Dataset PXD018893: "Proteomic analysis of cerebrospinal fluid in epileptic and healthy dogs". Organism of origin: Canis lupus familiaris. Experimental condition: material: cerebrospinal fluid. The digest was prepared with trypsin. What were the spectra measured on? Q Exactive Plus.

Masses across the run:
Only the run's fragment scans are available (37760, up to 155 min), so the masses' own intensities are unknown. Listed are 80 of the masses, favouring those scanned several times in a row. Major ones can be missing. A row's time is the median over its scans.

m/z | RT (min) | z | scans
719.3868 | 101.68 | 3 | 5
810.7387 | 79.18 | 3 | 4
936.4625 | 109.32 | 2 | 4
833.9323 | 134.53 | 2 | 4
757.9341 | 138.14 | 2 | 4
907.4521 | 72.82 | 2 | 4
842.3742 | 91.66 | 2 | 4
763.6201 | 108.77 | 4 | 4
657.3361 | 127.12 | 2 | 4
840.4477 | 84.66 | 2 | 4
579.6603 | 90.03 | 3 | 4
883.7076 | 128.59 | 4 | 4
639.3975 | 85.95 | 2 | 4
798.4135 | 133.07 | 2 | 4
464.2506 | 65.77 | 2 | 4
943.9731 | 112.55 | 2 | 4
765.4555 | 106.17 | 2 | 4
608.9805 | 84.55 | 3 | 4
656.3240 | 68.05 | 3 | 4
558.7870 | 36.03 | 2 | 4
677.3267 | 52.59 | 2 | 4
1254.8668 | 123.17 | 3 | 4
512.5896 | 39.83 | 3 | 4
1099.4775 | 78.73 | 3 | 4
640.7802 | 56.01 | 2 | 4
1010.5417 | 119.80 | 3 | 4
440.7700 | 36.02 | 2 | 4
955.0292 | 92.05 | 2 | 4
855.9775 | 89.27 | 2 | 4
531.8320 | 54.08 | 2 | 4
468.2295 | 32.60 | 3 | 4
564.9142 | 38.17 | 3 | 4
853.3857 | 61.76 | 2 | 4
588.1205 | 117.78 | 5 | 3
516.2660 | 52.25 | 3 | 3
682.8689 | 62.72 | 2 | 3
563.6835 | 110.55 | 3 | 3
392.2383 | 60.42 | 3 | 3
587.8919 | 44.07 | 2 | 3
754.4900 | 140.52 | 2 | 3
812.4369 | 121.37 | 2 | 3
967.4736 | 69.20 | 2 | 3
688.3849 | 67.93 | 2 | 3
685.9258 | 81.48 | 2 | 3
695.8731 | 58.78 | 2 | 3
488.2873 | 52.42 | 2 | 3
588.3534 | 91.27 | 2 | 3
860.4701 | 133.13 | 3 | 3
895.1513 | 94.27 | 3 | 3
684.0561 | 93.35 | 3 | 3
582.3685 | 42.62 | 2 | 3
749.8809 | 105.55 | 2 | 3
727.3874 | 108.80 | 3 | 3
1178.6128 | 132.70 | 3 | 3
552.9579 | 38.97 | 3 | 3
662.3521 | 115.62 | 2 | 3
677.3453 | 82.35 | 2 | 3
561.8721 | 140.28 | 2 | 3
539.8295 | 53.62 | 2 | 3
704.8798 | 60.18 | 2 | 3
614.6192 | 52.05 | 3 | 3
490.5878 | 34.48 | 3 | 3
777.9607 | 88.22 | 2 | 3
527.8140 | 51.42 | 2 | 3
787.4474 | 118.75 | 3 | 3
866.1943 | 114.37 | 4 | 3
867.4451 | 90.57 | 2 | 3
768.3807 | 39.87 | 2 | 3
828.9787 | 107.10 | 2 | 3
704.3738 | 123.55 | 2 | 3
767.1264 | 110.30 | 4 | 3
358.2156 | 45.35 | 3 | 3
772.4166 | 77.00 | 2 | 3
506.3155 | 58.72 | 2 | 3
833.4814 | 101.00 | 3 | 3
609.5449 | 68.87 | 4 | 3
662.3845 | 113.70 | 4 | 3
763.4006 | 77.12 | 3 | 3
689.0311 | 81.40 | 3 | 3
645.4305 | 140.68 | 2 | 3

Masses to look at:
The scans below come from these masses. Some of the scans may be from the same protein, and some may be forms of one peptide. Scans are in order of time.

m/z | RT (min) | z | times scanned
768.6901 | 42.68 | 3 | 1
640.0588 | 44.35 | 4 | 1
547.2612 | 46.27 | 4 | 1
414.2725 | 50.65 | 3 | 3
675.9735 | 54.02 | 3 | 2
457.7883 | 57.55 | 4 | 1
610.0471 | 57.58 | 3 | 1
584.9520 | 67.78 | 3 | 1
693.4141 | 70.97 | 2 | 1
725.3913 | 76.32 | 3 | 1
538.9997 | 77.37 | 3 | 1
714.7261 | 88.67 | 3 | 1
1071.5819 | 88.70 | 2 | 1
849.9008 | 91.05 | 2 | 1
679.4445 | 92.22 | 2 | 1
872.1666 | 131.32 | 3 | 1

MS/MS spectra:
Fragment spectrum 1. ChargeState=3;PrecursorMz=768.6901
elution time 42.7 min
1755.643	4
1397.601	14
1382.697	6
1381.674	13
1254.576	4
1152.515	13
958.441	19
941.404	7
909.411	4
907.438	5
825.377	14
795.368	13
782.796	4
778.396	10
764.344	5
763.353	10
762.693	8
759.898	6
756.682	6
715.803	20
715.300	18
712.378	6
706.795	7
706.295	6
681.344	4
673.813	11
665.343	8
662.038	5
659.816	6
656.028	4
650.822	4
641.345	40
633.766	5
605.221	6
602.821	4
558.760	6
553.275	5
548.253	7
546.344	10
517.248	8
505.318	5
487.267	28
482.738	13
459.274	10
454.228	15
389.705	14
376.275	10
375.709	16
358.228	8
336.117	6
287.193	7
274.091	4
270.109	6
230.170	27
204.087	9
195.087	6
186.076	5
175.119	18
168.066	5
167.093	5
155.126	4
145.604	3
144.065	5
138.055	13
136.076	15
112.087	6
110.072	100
Likeliest peptide: [+229.1629]-GAEPGHEGSTGHYNQYSQR
Conf.: firm
Ion assignments: immonium H at 110.072, immonium R-NH3 at 112.087, immonium Y at 136.076, internal-GH-CO at 167.093, y(1) at 175.119, internal-GH at 195.087, cleaved tag at 230.170, b(1) at 287.193, b(2) at 358.228, b(6)^2 at 389.705, b(7)^2 at 454.228, a(3) at 459.274, b(8)^2 at 482.738, b(3) at 487.267, b(9)-H2O^2 at 517.248, y(8)^2 at 548.253, y(4) at 553.275, b(5) at 641.345, b(12)^2 at 673.813, y(5) at 681.344, precursor-H2O^3 at 762.693, b(6) at 778.396, y(6) at 795.368, b(7) at 907.438, y(16)^2 at 909.411, y(7)-NH3 at 941.404, y(7) at 958.441, y(9) at 1152.515, y(12) at 1397.601

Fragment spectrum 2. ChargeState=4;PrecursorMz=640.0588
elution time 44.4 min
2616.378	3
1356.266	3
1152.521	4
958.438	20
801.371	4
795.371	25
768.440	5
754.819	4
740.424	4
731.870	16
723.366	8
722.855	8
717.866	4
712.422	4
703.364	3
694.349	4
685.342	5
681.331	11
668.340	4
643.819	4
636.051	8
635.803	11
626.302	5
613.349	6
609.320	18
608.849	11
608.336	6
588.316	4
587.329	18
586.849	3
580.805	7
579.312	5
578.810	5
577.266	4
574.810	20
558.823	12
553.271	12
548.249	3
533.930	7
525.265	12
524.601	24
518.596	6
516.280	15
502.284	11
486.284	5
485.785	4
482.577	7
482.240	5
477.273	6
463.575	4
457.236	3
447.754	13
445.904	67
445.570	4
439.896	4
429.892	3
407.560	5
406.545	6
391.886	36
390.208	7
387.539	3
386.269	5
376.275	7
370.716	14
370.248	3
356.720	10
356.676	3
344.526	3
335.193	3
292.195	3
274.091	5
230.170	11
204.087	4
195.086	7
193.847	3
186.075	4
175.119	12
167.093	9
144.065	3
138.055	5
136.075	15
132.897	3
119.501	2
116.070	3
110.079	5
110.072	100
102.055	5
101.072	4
Relative to scan 1, this peptide measures about 253.16 Da heavier. The peaks in common include scan 1's y(1), y(4), y(5), y(6), y(7), y(8)^2 and y(9). Moved by the same mass, divided by the ion's charge: that scan's b(3) to 740.424 (b(5) here), b(6)^2 to 516.280 (b(8)^2 here), b(7)^2 to 580.805 (b(9)^2 here), b(8)^2 to 609.320 (b(10)^2 here).
Likeliest peptide: [+229.1629]-RPGAEPGHEGSTGHYNQYSQR
Conf.: firm
Ion assignments: immonium Q at 101.072, immonium E at 102.055, immonium H at 110.072, immonium Y at 136.075, internal-GH-CO at 167.093, y(1) at 175.119, internal-GH at 195.086, cleaved tag at 230.170, b(8)^3 at 344.526, b(5)^2 at 370.716, b(1) at 386.269, b(9)^3 at 387.539, y(3) at 390.208, b(10)^3 at 406.545, b(7)^2 at 447.754, b(8)^2 at 516.280, b(14)^3 at 533.930, y(8)^2 at 548.249, y(4) at 553.271, b(9)^2 at 580.805, b(10)^2 at 609.320, b(16)^3 at 626.302, precursor-NH3^4 at 635.803, precursor-NH3^4 iso1 at 636.051, b(11)-H2O^2 at 643.819, y(5) at 681.331, b(12)-H2O^2 at 694.349, b(12)^2 at 703.364, b(13)-H2O^2 at 722.855, b(13)-NH3^2 at 723.366, b(13)^2 at 731.870, b(5) at 740.424, y(13)-H2O^2 at 754.819, y(6) at 795.371, y(7) at 958.438, y(9) at 1152.521

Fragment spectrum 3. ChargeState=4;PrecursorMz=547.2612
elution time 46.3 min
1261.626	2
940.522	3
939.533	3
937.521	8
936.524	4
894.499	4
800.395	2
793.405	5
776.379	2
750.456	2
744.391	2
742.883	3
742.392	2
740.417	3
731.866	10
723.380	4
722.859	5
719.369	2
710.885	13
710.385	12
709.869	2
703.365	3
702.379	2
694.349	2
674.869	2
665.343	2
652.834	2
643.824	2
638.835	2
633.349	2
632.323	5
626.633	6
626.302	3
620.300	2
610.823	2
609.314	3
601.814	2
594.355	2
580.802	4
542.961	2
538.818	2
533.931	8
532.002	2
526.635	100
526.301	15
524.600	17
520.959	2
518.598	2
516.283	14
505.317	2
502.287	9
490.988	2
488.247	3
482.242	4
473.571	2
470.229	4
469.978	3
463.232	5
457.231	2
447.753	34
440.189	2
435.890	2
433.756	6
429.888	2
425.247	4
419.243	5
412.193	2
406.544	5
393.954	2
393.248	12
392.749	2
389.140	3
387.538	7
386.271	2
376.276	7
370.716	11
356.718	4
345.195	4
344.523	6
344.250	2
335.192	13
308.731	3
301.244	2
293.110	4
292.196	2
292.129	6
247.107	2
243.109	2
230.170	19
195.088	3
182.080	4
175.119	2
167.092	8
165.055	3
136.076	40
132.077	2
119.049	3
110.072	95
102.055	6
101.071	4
Against scan 2, the neutral mass is about 371.19 Da lighter. The peaks in common include that scan's b(8)^3, b(9)^2, b(9)^3, b(10)^2, b(10)^3, b(13)^2, b(14)^3 and b(16)^3. Shifted by that mass: that scan's y(4) to 182.080 (y(1) here).
Likeliest peptide: [+229.1629]-RPGAEPGHEGSTGHYNQY
Conf.: firm
Ion assignments: immonium Q at 101.071, immonium E at 102.055, immonium H at 110.072, immonium Y at 136.076, internal-GH-CO at 167.092, y(1) at 182.080, internal-GH at 195.088, cleaved tag at 230.170, internal-NQ at 243.109, y(2)-H2O at 292.129, y(2)-NH3 at 293.110, b(8)^3 at 344.523, b(5)^2 at 370.716, b(1) at 386.271, b(9)^3 at 387.538, b(10)^3 at 406.544, b(6)^2 at 419.243, b(7)^2 at 447.753, b(13)^3 at 488.247, b(8)^2 at 516.283, b(14)^3 at 533.931, b(9)^2 at 580.802, b(4)-NH3 at 594.355, b(10)^2 at 609.314, b(16)^3 at 626.302, b(16)^3 iso1 at 626.633, b(11)-H2O^2 at 643.824, b(11)^2 at 652.834, b(12)-H2O^2 at 694.349, b(13)-H2O^2 at 722.859, b(13)^2 at 731.866, b(5) at 740.417, b(14)^2 at 800.395, b(7) at 894.499

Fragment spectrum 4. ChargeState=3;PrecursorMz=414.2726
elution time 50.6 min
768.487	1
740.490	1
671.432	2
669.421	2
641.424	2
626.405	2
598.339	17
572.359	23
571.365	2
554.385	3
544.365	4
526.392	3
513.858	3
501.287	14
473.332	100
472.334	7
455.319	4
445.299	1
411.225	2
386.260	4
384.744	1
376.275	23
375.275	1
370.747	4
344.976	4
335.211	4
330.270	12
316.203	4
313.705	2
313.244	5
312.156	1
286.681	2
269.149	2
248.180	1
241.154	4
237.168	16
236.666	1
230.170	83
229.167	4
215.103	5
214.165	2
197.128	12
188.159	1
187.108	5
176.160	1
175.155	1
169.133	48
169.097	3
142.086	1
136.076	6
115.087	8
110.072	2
Likeliest peptide: [+229.1629]-TLGLGPPK[+229.1629]
Conf.: speculative
Ion assignments: cleaved tag at 230.170, y(2)^2 at 237.168, y(5)^2 at 370.747, y(1) at 376.275, y(2)-H2O at 455.319, y(2) at 473.332, b(5) at 671.432, y(5) at 740.490, b(6) at 768.487

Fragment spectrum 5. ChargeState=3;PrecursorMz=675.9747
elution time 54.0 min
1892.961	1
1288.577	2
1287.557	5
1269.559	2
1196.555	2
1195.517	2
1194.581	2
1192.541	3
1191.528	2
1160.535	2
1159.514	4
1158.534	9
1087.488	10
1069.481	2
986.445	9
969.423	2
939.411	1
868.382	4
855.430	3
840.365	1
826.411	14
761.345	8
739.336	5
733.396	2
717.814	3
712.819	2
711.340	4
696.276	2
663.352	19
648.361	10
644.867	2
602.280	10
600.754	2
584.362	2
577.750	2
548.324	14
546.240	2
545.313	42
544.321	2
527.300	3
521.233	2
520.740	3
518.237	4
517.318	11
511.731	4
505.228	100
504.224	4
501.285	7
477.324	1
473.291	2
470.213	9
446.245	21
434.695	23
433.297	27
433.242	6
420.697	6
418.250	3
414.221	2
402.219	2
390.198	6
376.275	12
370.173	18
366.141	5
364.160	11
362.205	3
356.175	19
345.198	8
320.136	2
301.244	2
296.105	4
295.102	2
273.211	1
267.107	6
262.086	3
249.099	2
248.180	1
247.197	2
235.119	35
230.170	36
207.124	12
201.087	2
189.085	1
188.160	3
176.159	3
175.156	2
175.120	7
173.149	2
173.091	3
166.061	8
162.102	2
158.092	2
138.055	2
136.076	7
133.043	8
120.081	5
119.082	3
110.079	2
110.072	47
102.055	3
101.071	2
Likeliest peptide: [+229.1629]-C[+57.0215]DPHEATC[+57.0215]YDDGK[+229.1629]
Conf.: firm
Ion assignments: immonium E at 102.055, immonium H at 110.072, immonium C(cam) at 133.043, immonium Y at 136.076, internal-AT at 173.091, internal-EA at 201.087, internal-PH-CO at 207.124, cleaved tag at 230.170, internal-PH at 235.119, internal-HE-H2O at 249.099, internal-TC[+57.0215] at 262.086, internal-HE at 267.107, a(1) at 362.205, internal-PHE at 364.160, b(4)^2 at 370.173, y(1) at 376.275, b(1) at 390.198, y(2) at 433.297, b(5)^2 at 434.695, b(6)^2 at 470.213, b(2) at 505.228, b(7)-H2O^2 at 511.731, b(7)^2 at 520.740, y(12)^3 at 546.240, y(3) at 548.324, b(8)^2 at 600.754, b(3) at 602.280, y(4) at 663.352, internal-PHEATC[+57.0215] at 696.276, a(4) at 711.340, y(10)^2 at 712.819, b(4) at 739.336, y(11)^2 at 761.345, y(5) at 826.411, b(5) at 868.382, b(6) at 939.411, y(6)-NH3 at 969.423, y(6) at 986.445, y(7)-H2O at 1069.481, y(7) at 1087.488, y(8) at 1158.534, y(9)-H2O at 1269.559

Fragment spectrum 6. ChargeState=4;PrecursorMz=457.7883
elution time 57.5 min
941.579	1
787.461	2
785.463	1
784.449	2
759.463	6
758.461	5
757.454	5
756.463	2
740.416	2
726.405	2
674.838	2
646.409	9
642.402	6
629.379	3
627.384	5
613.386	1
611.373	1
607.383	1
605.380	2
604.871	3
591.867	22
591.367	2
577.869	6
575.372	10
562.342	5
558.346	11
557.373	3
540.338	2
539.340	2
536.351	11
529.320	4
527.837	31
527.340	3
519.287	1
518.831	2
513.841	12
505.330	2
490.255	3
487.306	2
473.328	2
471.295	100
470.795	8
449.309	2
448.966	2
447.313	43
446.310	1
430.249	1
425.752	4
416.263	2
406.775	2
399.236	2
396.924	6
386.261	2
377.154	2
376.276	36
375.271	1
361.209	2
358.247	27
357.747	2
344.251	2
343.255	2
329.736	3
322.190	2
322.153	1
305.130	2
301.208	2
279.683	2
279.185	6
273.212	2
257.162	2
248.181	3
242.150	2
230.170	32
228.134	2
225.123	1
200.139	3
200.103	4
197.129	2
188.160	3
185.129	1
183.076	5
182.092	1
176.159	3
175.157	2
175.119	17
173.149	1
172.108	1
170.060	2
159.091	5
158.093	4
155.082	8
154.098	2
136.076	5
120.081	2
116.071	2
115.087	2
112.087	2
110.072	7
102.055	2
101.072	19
Likeliest peptide: [+229.1629]-AK[+229.1629]GPELQAQAK[+229.1629]
Conf.: firm
Ion assignments: immonium Q at 101.072, immonium E at 102.055, internal-GP at 155.082, internal-QA-CO at 172.108, internal-QA at 200.103, cleaved tag at 230.170, internal-LQ at 242.150, a(1) at 273.212, b(1) at 301.208, b(2)^2 at 329.736, b(3)^2 at 358.247, y(1) at 376.276, b(4)^2 at 406.775, y(2) at 447.313, b(5)^2 at 471.295, b(6)-H2O^2 at 518.831, b(6)^2 at 527.837, y(3)-NH3 at 558.346, y(3) at 575.372, b(7)^2 at 591.867, b(8)^2 at 627.384, y(4)-NH3 at 629.379, y(4) at 646.409, b(5) at 941.579

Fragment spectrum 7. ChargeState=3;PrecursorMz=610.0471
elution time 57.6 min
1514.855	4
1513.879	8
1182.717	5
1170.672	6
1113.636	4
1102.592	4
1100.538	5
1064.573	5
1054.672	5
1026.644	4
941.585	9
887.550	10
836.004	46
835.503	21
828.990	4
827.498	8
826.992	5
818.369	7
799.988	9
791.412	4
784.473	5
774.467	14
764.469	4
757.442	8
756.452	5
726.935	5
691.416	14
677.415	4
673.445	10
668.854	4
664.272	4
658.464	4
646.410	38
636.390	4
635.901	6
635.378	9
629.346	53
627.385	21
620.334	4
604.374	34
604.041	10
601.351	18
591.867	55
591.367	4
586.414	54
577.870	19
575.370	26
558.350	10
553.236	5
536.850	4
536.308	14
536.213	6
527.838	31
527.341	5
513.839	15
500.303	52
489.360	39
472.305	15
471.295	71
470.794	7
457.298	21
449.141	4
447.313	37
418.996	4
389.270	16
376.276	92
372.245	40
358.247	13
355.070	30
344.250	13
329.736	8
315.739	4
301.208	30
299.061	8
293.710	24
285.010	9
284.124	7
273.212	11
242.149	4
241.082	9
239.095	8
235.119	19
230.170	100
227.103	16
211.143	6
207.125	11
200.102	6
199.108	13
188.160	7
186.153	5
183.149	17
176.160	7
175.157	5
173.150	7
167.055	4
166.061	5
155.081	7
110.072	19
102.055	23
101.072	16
The same neutral mass as scan 6, at another charge and at about the same time. Shared peaks include that scan's b(5)^2, b(6)^2, b(7)^2, b(8)^2, y(1), y(2), y(3) and y(4).
Likeliest peptide: [+229.1629]-AK[+229.1629]GPELQAQAK[+229.1629]
Conf.: firm
Ion assignments: immonium Q at 101.072, immonium E at 102.055, cleaved tag at 230.170, a(1) at 273.212, internal-GPE at 284.124, b(1) at 301.208, b(2)^2 at 329.736, b(3)^2 at 358.247, y(1) at 376.276, y(2) at 447.313, b(5)^2 at 471.295, b(6)^2 at 527.838, y(3)-NH3 at 558.350, y(3) at 575.370, b(7)^2 at 591.867, precursor-H2O^3 at 604.041, precursor-NH3^3 at 604.374, b(8)^2 at 627.385, y(4) at 646.410, b(2) at 658.464, b(9)^2 at 691.416, b(10)^2 at 726.935, y(5)-NH3 at 757.442, y(10)^2 at 764.469, y(5) at 774.467, y(6) at 887.550, b(5) at 941.585, b(6) at 1054.672, y(8) at 1113.636, y(9) at 1170.672, b(7) at 1182.717

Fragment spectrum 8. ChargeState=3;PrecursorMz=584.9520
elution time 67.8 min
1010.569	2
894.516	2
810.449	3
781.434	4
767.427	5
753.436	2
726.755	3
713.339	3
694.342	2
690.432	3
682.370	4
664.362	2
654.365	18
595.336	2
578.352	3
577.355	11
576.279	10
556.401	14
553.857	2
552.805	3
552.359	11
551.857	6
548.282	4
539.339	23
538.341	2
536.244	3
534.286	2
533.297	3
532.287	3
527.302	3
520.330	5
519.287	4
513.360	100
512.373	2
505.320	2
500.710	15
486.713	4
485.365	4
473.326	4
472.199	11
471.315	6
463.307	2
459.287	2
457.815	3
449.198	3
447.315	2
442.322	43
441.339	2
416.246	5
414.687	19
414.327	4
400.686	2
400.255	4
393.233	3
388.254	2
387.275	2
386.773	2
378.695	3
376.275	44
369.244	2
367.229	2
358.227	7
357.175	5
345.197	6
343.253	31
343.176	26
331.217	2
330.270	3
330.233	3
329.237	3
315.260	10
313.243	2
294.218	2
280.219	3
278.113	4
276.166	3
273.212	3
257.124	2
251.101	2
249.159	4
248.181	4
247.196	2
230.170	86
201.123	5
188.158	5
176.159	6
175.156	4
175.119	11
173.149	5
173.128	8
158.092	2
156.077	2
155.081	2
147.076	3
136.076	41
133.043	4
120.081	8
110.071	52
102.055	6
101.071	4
Likeliest peptide: [+229.1629]-WC[+57.0215]HDN[+0.9840]GVN[+0.9840]YK[+229.1629]
Conf.: firm
Ion assignments: immonium H at 110.071, immonium C(cam) at 133.043, immonium Y at 136.076, cleaved tag at 230.170, b(3)^2 at 357.175, y(1) at 376.275, a(1) at 388.254, b(4)^2 at 414.687, b(1) at 416.246, b(5)^2 at 472.199, b(6)^2 at 500.710, y(2) at 539.339, a(2) at 548.282, b(2) at 576.279, y(3) at 654.365, b(3) at 713.339, y(4) at 753.436, y(5) at 810.449

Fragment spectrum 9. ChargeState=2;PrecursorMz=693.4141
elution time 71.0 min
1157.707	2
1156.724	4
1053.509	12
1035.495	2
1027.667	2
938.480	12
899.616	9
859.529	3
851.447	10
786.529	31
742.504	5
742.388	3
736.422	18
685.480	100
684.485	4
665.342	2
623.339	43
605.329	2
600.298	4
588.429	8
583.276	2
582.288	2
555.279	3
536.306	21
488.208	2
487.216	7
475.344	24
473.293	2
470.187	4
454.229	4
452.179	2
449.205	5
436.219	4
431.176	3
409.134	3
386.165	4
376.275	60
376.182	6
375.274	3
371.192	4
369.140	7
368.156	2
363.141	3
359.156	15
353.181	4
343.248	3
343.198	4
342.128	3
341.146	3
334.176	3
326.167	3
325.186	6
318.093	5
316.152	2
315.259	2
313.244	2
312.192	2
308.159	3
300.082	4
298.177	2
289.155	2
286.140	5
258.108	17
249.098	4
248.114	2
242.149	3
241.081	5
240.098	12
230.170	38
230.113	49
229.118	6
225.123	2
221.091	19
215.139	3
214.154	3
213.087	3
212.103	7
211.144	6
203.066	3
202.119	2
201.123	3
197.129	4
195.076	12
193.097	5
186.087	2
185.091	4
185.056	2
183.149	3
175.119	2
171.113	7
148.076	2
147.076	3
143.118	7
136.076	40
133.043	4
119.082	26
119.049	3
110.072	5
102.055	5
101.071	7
Likeliest peptide: TQEQLTPLVK[+229.1629]
Conf.: firm
Ion assignments: immonium Q at 101.071, immonium E at 102.055, a(2) at 202.119, b(2)-H2O at 212.103, b(2)-NH3 at 213.087, b(2) at 230.113, cleaved tag at 230.170, internal-LTP at 312.192, internal-QLT-H2O at 325.186, b(3)-H2O at 341.146, b(3)-NH3 at 342.128, internal-QLT at 343.198, internal-EQL-H2O at 353.181, b(3) at 359.156, internal-QEQ-H2O at 368.156, internal-EQL at 371.192, y(1) at 376.275, internal-QEQ at 386.165, b(4)-NH3 at 470.187, y(2) at 475.344, b(4) at 487.216, b(5)-H2O at 582.288, b(5)-NH3 at 583.276, y(3) at 588.429, b(5) at 600.298, y(4) at 685.480, y(5) at 786.529, y(6) at 899.616, y(7) at 1027.667

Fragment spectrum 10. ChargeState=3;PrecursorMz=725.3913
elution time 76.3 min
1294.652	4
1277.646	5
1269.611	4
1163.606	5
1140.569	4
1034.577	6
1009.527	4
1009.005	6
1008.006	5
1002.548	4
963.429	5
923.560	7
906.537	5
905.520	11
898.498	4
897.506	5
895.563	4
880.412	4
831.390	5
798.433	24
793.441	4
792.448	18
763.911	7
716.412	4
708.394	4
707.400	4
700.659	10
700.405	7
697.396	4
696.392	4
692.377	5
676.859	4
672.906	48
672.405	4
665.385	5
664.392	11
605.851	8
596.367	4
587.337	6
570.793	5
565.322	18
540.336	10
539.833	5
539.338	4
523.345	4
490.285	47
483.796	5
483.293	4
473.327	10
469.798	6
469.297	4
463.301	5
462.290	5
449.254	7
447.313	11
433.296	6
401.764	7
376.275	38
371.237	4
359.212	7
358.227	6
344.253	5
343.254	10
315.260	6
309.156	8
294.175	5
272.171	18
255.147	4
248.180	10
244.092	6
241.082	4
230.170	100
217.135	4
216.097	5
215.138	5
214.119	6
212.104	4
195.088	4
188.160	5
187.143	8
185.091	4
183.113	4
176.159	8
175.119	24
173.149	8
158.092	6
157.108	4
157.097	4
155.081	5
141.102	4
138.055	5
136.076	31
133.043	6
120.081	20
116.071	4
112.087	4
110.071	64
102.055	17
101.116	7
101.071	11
Likeliest peptide: [+229.1629]-PYPPNVNEEIQVGHVPR
Conf.: firm
Ion assignments: immonium Q at 101.071, immonium E at 102.055, immonium H at 110.071, immonium R-NH3 at 112.087, immonium Y at 136.076, y(1)-H2O at 157.108, y(1)-NH3 at 158.092, y(1) at 175.119, cleaved tag at 230.170, y(2)-NH3 at 255.147, y(2) at 272.171, internal-PPN at 309.156, y(3) at 371.237, a(2) at 462.290, b(2) at 490.285, y(5) at 565.322, b(3) at 587.337, y(6) at 664.392, y(7) at 792.448, b(5) at 798.433, b(6) at 897.506, y(8) at 905.520, y(9) at 1034.577, b(8) at 1140.569, y(10) at 1163.606, b(9) at 1269.611, y(11) at 1277.646

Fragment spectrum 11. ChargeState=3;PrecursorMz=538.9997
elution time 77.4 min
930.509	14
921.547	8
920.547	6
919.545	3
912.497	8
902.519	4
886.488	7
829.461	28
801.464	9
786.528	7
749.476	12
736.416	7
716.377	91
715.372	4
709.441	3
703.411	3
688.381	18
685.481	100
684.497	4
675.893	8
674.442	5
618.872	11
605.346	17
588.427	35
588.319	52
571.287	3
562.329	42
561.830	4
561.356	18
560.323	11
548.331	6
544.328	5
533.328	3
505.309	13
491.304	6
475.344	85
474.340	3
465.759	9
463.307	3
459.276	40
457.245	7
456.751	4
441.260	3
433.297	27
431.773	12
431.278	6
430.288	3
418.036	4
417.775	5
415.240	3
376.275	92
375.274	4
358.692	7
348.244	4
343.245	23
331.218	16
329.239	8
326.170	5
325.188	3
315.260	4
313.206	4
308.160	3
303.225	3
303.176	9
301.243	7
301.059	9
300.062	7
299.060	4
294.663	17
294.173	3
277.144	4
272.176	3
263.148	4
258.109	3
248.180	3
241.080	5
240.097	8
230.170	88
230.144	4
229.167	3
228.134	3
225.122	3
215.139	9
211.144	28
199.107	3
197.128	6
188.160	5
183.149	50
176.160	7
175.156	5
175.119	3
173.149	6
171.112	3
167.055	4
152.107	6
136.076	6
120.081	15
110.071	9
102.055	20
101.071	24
Compared with scan 9, this peptide measures about 229.16 Da heavier. Shared peaks include that scan's y(1), y(2), y(3), y(4) and y(5). Moved by the same mass: that scan's b(2) to 459.276, b(3) to 588.319, b(4) to 716.377, b(5) to 829.461.
Likeliest peptide: [+229.1629]-TQEQLTPLVK[+229.1629]
Conf.: firm
Ion assignments: immonium Q at 101.071, immonium E at 102.055, internal-TP-CO at 171.112, internal-PL-CO at 183.149, internal-LT-H2O at 197.128, internal-TP at 199.107, internal-PL at 211.144, internal-LT at 215.139, cleaved tag at 230.170, internal-QE-H2O at 240.097, internal-QE at 258.109, a(1) at 303.225, b(1) at 331.218, y(4)^2 at 343.245, y(1) at 376.275, a(2) at 431.278, b(2) at 459.276, y(2) at 475.344, precursor-NH3^3 at 533.328, a(3) at 560.323, b(3)-NH3 at 571.287, b(3) at 588.319, y(3) at 588.427, y(4) at 685.481, a(4) at 688.381, b(4) at 716.377, y(5) at 786.528, a(5) at 801.464, b(5) at 829.461, a(6) at 902.519, b(6)-H2O at 912.497, b(6) at 930.509

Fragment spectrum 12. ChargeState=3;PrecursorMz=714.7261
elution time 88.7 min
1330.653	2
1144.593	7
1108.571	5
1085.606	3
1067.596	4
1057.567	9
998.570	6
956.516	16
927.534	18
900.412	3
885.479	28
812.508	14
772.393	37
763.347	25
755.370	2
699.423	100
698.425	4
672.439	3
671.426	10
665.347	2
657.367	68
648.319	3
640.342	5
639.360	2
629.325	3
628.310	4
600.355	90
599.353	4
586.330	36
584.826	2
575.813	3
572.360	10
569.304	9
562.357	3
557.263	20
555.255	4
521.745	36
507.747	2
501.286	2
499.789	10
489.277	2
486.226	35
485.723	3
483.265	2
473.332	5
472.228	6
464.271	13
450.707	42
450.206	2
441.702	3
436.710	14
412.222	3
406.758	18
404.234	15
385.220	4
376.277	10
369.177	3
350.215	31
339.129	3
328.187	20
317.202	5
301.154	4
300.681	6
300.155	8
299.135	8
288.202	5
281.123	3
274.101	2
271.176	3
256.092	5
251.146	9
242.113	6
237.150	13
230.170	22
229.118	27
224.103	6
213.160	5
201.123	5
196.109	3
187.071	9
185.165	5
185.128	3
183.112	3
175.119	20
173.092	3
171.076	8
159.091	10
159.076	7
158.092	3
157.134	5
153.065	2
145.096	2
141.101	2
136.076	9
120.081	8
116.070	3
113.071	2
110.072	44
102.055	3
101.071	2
Likeliest peptide: [+229.1629]-SSPVVIDASTAIDAPSNLR
Conf.: firm
Ion assignments: internal-TA-CO at 145.096, internal-AI-CO at 157.134, y(1)-NH3 at 158.092, internal-AS at 159.076, internal-TA at 173.092, y(1) at 175.119, internal-AI at 185.128, internal-VI-CO at 185.165, internal-DA at 187.071, internal-ID-CO at 201.123, internal-VI at 213.160, internal-ID at 229.118, cleaved tag at 230.170, internal-DAS-H2O at 256.092, y(2)-NH3 at 271.176, internal-DAS at 274.101, internal-PSN-H2O at 281.123, y(2) at 288.202, internal-PSN at 299.135, internal-IDA at 300.155, b(1) at 317.202, internal-VID at 328.187, y(3)-NH3 at 385.220, b(2) at 404.234, y(4) at 489.277, b(3) at 501.286, y(5)-NH3 at 569.304, a(4) at 572.360, y(5) at 586.330, b(4) at 600.355, y(6)-H2O at 639.360, y(6)-NH3 at 640.342, y(6) at 657.367, a(5) at 671.426, b(5) at 699.423, y(7)-NH3 at 755.370, y(7) at 772.393, b(6) at 812.508, y(8) at 885.479, b(7) at 927.534, y(9) at 956.516, b(8) at 998.570, y(10) at 1057.567, b(9)-H2O at 1067.596, b(9) at 1085.606, y(11) at 1144.593, y(13) at 1330.653

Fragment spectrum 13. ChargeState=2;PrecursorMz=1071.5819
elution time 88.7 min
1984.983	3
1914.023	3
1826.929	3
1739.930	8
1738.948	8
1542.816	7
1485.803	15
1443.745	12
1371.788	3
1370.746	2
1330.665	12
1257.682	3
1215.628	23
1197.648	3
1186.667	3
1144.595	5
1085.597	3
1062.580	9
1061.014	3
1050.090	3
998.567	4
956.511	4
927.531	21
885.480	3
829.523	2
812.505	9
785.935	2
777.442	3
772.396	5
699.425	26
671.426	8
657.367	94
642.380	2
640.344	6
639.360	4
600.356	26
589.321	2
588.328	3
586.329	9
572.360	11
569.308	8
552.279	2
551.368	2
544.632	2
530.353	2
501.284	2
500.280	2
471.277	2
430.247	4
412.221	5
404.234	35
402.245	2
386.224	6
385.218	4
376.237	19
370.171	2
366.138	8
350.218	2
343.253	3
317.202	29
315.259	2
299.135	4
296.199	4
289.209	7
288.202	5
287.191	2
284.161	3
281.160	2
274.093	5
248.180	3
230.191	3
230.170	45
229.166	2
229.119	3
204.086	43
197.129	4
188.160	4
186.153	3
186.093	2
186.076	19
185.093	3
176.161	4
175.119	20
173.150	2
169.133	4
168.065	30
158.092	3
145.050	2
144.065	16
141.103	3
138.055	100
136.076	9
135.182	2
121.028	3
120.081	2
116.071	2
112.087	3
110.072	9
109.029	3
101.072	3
Same neutral mass as scan 12, in a different charge state and at about the same time. The peaks in common include that scan's y(2), y(5), y(6), y(7), y(8), y(9), y(11) and y(13).
Likeliest peptide: [+229.1629]-SSPVVIDASTAIDAPSNLR
Conf.: firm
Ion assignments: immonium R-NH3 at 112.087, y(1)-NH3 at 158.092, internal-PV-CO at 169.133, y(1) at 175.119, internal-SP at 185.093, internal-PV at 197.129, internal-ID at 229.119, cleaved tag at 230.170, internal-SPV at 284.161, y(2) at 288.202, a(1) at 289.209, internal-PSN at 299.135, b(1) at 317.202, internal-APSN at 370.171, a(2) at 376.237, y(3)-NH3 at 385.218, b(2)-H2O at 386.224, y(3) at 402.245, b(2) at 404.234, internal-PSNL at 412.221, b(3) at 501.284, y(5)-NH3 at 569.308, a(4) at 572.360, y(5) at 586.329, b(4) at 600.356, y(6)-H2O at 639.360, y(6)-NH3 at 640.344, y(6) at 657.367, a(5) at 671.426, b(5) at 699.425, y(7) at 772.396, b(6) at 812.505, y(8) at 885.480, b(7) at 927.531, y(9) at 956.511, b(8) at 998.567, precursor-H2O^2 at 1062.580, b(9) at 1085.597, y(11) at 1144.595, b(10) at 1186.667, y(12) at 1215.628, b(11) at 1257.682, y(13) at 1330.665, y(14) at 1443.745, b(13) at 1485.803, y(15) at 1542.816, y(17) at 1738.948

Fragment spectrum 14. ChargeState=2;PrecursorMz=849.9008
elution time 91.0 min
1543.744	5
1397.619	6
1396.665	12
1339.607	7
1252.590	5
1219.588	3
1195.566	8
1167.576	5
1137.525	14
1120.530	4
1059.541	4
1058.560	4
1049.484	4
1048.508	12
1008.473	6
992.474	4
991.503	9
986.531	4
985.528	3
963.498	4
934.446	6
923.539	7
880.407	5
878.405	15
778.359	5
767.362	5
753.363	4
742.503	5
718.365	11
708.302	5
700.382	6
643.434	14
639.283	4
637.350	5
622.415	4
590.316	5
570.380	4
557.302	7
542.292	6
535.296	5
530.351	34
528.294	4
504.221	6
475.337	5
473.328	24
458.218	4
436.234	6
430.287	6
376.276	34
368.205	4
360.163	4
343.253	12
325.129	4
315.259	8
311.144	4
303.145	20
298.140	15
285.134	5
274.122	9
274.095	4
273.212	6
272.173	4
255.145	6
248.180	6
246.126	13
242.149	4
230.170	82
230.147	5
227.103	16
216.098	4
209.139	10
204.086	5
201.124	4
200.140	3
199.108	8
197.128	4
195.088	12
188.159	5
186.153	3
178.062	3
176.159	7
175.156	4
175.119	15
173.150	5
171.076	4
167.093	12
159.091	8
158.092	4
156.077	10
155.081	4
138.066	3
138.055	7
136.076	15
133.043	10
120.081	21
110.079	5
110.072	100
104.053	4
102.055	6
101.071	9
Likeliest peptide: [+229.1629]-LSC[+57.0215]QC[+57.0215]LGFGSGHF
Conf.: firm
Ion assignments: immonium Q at 101.071, immonium H at 110.072, immonium F at 120.081, immonium C(cam) at 133.043, cleaved tag at 230.170, y(2)-H2O at 285.134, y(2) at 303.145, a(1) at 315.259, b(1) at 343.253, y(3) at 360.163, b(2) at 430.287, y(5) at 504.221, b(3) at 590.316, y(7) at 708.302, b(4) at 718.365, b(12)^2 at 767.362, b(5) at 878.405, a(6) at 963.498, b(6) at 991.503, b(7) at 1048.508, a(8) at 1167.576, b(8) at 1195.566, b(9) at 1252.590, b(10) at 1339.607, b(11) at 1396.665

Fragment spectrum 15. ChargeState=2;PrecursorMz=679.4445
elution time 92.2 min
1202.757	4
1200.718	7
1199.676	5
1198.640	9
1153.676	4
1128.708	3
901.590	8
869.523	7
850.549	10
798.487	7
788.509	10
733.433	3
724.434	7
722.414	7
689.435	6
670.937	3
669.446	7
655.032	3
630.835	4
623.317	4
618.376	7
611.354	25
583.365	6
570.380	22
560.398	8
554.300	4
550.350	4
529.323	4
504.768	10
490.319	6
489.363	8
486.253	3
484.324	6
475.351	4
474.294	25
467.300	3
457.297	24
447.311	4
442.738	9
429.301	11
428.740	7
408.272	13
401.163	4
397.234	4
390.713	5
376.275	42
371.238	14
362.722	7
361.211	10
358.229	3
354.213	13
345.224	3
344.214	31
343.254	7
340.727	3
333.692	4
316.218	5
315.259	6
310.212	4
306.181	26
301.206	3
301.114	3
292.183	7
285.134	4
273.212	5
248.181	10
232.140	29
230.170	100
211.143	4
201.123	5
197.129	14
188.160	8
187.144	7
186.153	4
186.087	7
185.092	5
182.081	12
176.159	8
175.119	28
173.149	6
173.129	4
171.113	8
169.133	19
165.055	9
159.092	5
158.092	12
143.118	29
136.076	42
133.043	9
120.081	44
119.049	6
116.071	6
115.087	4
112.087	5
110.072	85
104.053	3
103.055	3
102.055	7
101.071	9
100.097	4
Likeliest peptide: [+229.1629]-NIIVEALK[+229.1629]
Conf.: firm
Ion assignments: immonium E at 102.055, cleaved tag at 230.170, a(1) at 316.218, b(1) at 344.214, y(4)^2 at 345.224, y(1) at 376.275, a(2) at 429.301, b(2) at 457.297, y(2) at 489.363, y(3) at 560.398, b(3) at 570.380, b(4) at 669.446, precursor-NH3^2 at 670.937, y(4) at 689.435, y(5) at 788.509, b(5) at 798.487, b(6) at 869.523, y(6) at 901.590

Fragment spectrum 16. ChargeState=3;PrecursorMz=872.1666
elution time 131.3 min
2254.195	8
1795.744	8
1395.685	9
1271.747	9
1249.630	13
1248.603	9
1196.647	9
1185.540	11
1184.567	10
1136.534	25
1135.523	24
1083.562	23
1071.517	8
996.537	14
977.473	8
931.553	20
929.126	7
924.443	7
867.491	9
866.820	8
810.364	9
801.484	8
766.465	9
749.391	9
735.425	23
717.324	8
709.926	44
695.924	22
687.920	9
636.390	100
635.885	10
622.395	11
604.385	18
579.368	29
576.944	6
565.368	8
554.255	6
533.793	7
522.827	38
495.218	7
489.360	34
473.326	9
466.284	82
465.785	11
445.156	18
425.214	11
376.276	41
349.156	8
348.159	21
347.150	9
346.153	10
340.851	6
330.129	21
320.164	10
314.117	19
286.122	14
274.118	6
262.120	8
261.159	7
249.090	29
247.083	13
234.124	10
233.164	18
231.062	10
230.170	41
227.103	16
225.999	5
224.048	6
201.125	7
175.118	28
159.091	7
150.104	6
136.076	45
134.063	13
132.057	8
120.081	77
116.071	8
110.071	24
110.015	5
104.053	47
Likeliest peptide: [+229.1629]-K[+229.1629]AGTDLLNFLSNFMDLK[+229.1629]
Conf.: firm
Ion assignments: immonium M at 104.053, immonium F at 120.081, internal-LS at 201.125, cleaved tag at 230.170, internal-FL-CO at 233.164, internal-NF-CO at 234.124, internal-FL at 261.159, internal-NF at 262.120, y(1) at 376.276, b(5)^2 at 466.284, y(2) at 489.360, b(6)^2 at 522.827, b(7)^2 at 579.368, y(3) at 604.385, b(8)^2 at 636.390, b(9)^2 at 709.926, y(4) at 735.425, b(10)^2 at 766.465, b(5) at 931.553, y(6) at 996.537, y(7) at 1083.562, y(8) at 1196.647

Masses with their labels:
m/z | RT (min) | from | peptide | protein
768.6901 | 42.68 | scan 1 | [+229.1629]-GAEPGHEGSTGHYNQYSQR | FN1
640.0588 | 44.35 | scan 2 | [+229.1629]-RPGAEPGHEGSTGHYNQYSQR | FN1
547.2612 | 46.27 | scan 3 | [+229.1629]-RPGAEPGHEGSTGHYNQY | FN1
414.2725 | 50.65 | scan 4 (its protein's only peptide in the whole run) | [+229.1629]-TLGLGPPK[+229.1629] (only a guess) | Transcription factor 7 (A0A8C0S095), if the peptide is right (rests on one peptide)
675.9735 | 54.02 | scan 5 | [+229.1629]-C[+57.0215]DPHEATC[+57.0215]YDDGK[+229.1629] | FN1
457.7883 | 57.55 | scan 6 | [+229.1629]-AK[+229.1629]GPELQAQAK[+229.1629] | APOA2
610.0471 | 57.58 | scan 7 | [+229.1629]-AK[+229.1629]GPELQAQAK[+229.1629] | APOA2
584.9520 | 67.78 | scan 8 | [+229.1629]-WC[+57.0215]HDN[+0.9840]GVN[+0.9840]YK[+229.1629] | FN1
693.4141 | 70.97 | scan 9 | TQEQLTPLVK[+229.1629] | APOA2
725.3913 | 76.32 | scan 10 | [+229.1629]-PYPPNVNEEIQVGHVPR | FN1
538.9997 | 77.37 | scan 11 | [+229.1629]-TQEQLTPLVK[+229.1629] | APOA2
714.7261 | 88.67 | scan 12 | [+229.1629]-SSPVVIDASTAIDAPSNLR | FN1
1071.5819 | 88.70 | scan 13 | [+229.1629]-SSPVVIDASTAIDAPSNLR | FN1
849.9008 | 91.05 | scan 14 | [+229.1629]-LSC[+57.0215]QC[+57.0215]LGFGSGHF | FN1
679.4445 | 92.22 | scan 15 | [+229.1629]-NIIVEALK[+229.1629] | FN1
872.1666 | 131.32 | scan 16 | [+229.1629]-K[+229.1629]AGTDLLNFLSNFMDLK[+229.1629] | APOA2

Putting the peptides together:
- Scans 1, 2, 3, 5, 8, 14 and 15: 7 peptides of Fibronectin (FN1, Q28275). These scans cover residues 2003-2010, 2054-2066, 2073-2082, 2111-2123 and 2158-2178 of its 2208 residues.
- Scans 6, 7, 9, 11 and 16: 3 peptides of Apolipoprotein A-II (APOA2, E2RAK7). These scans cover residues 52-62 and 68-94 of its 100 residues.
- Scans 10, 12 and 13: 2 peptides of Fibronectin (FN1, A0A8C0T611). These scans cover residues 1895-1913 and 2053-2069 of its 2609 residues.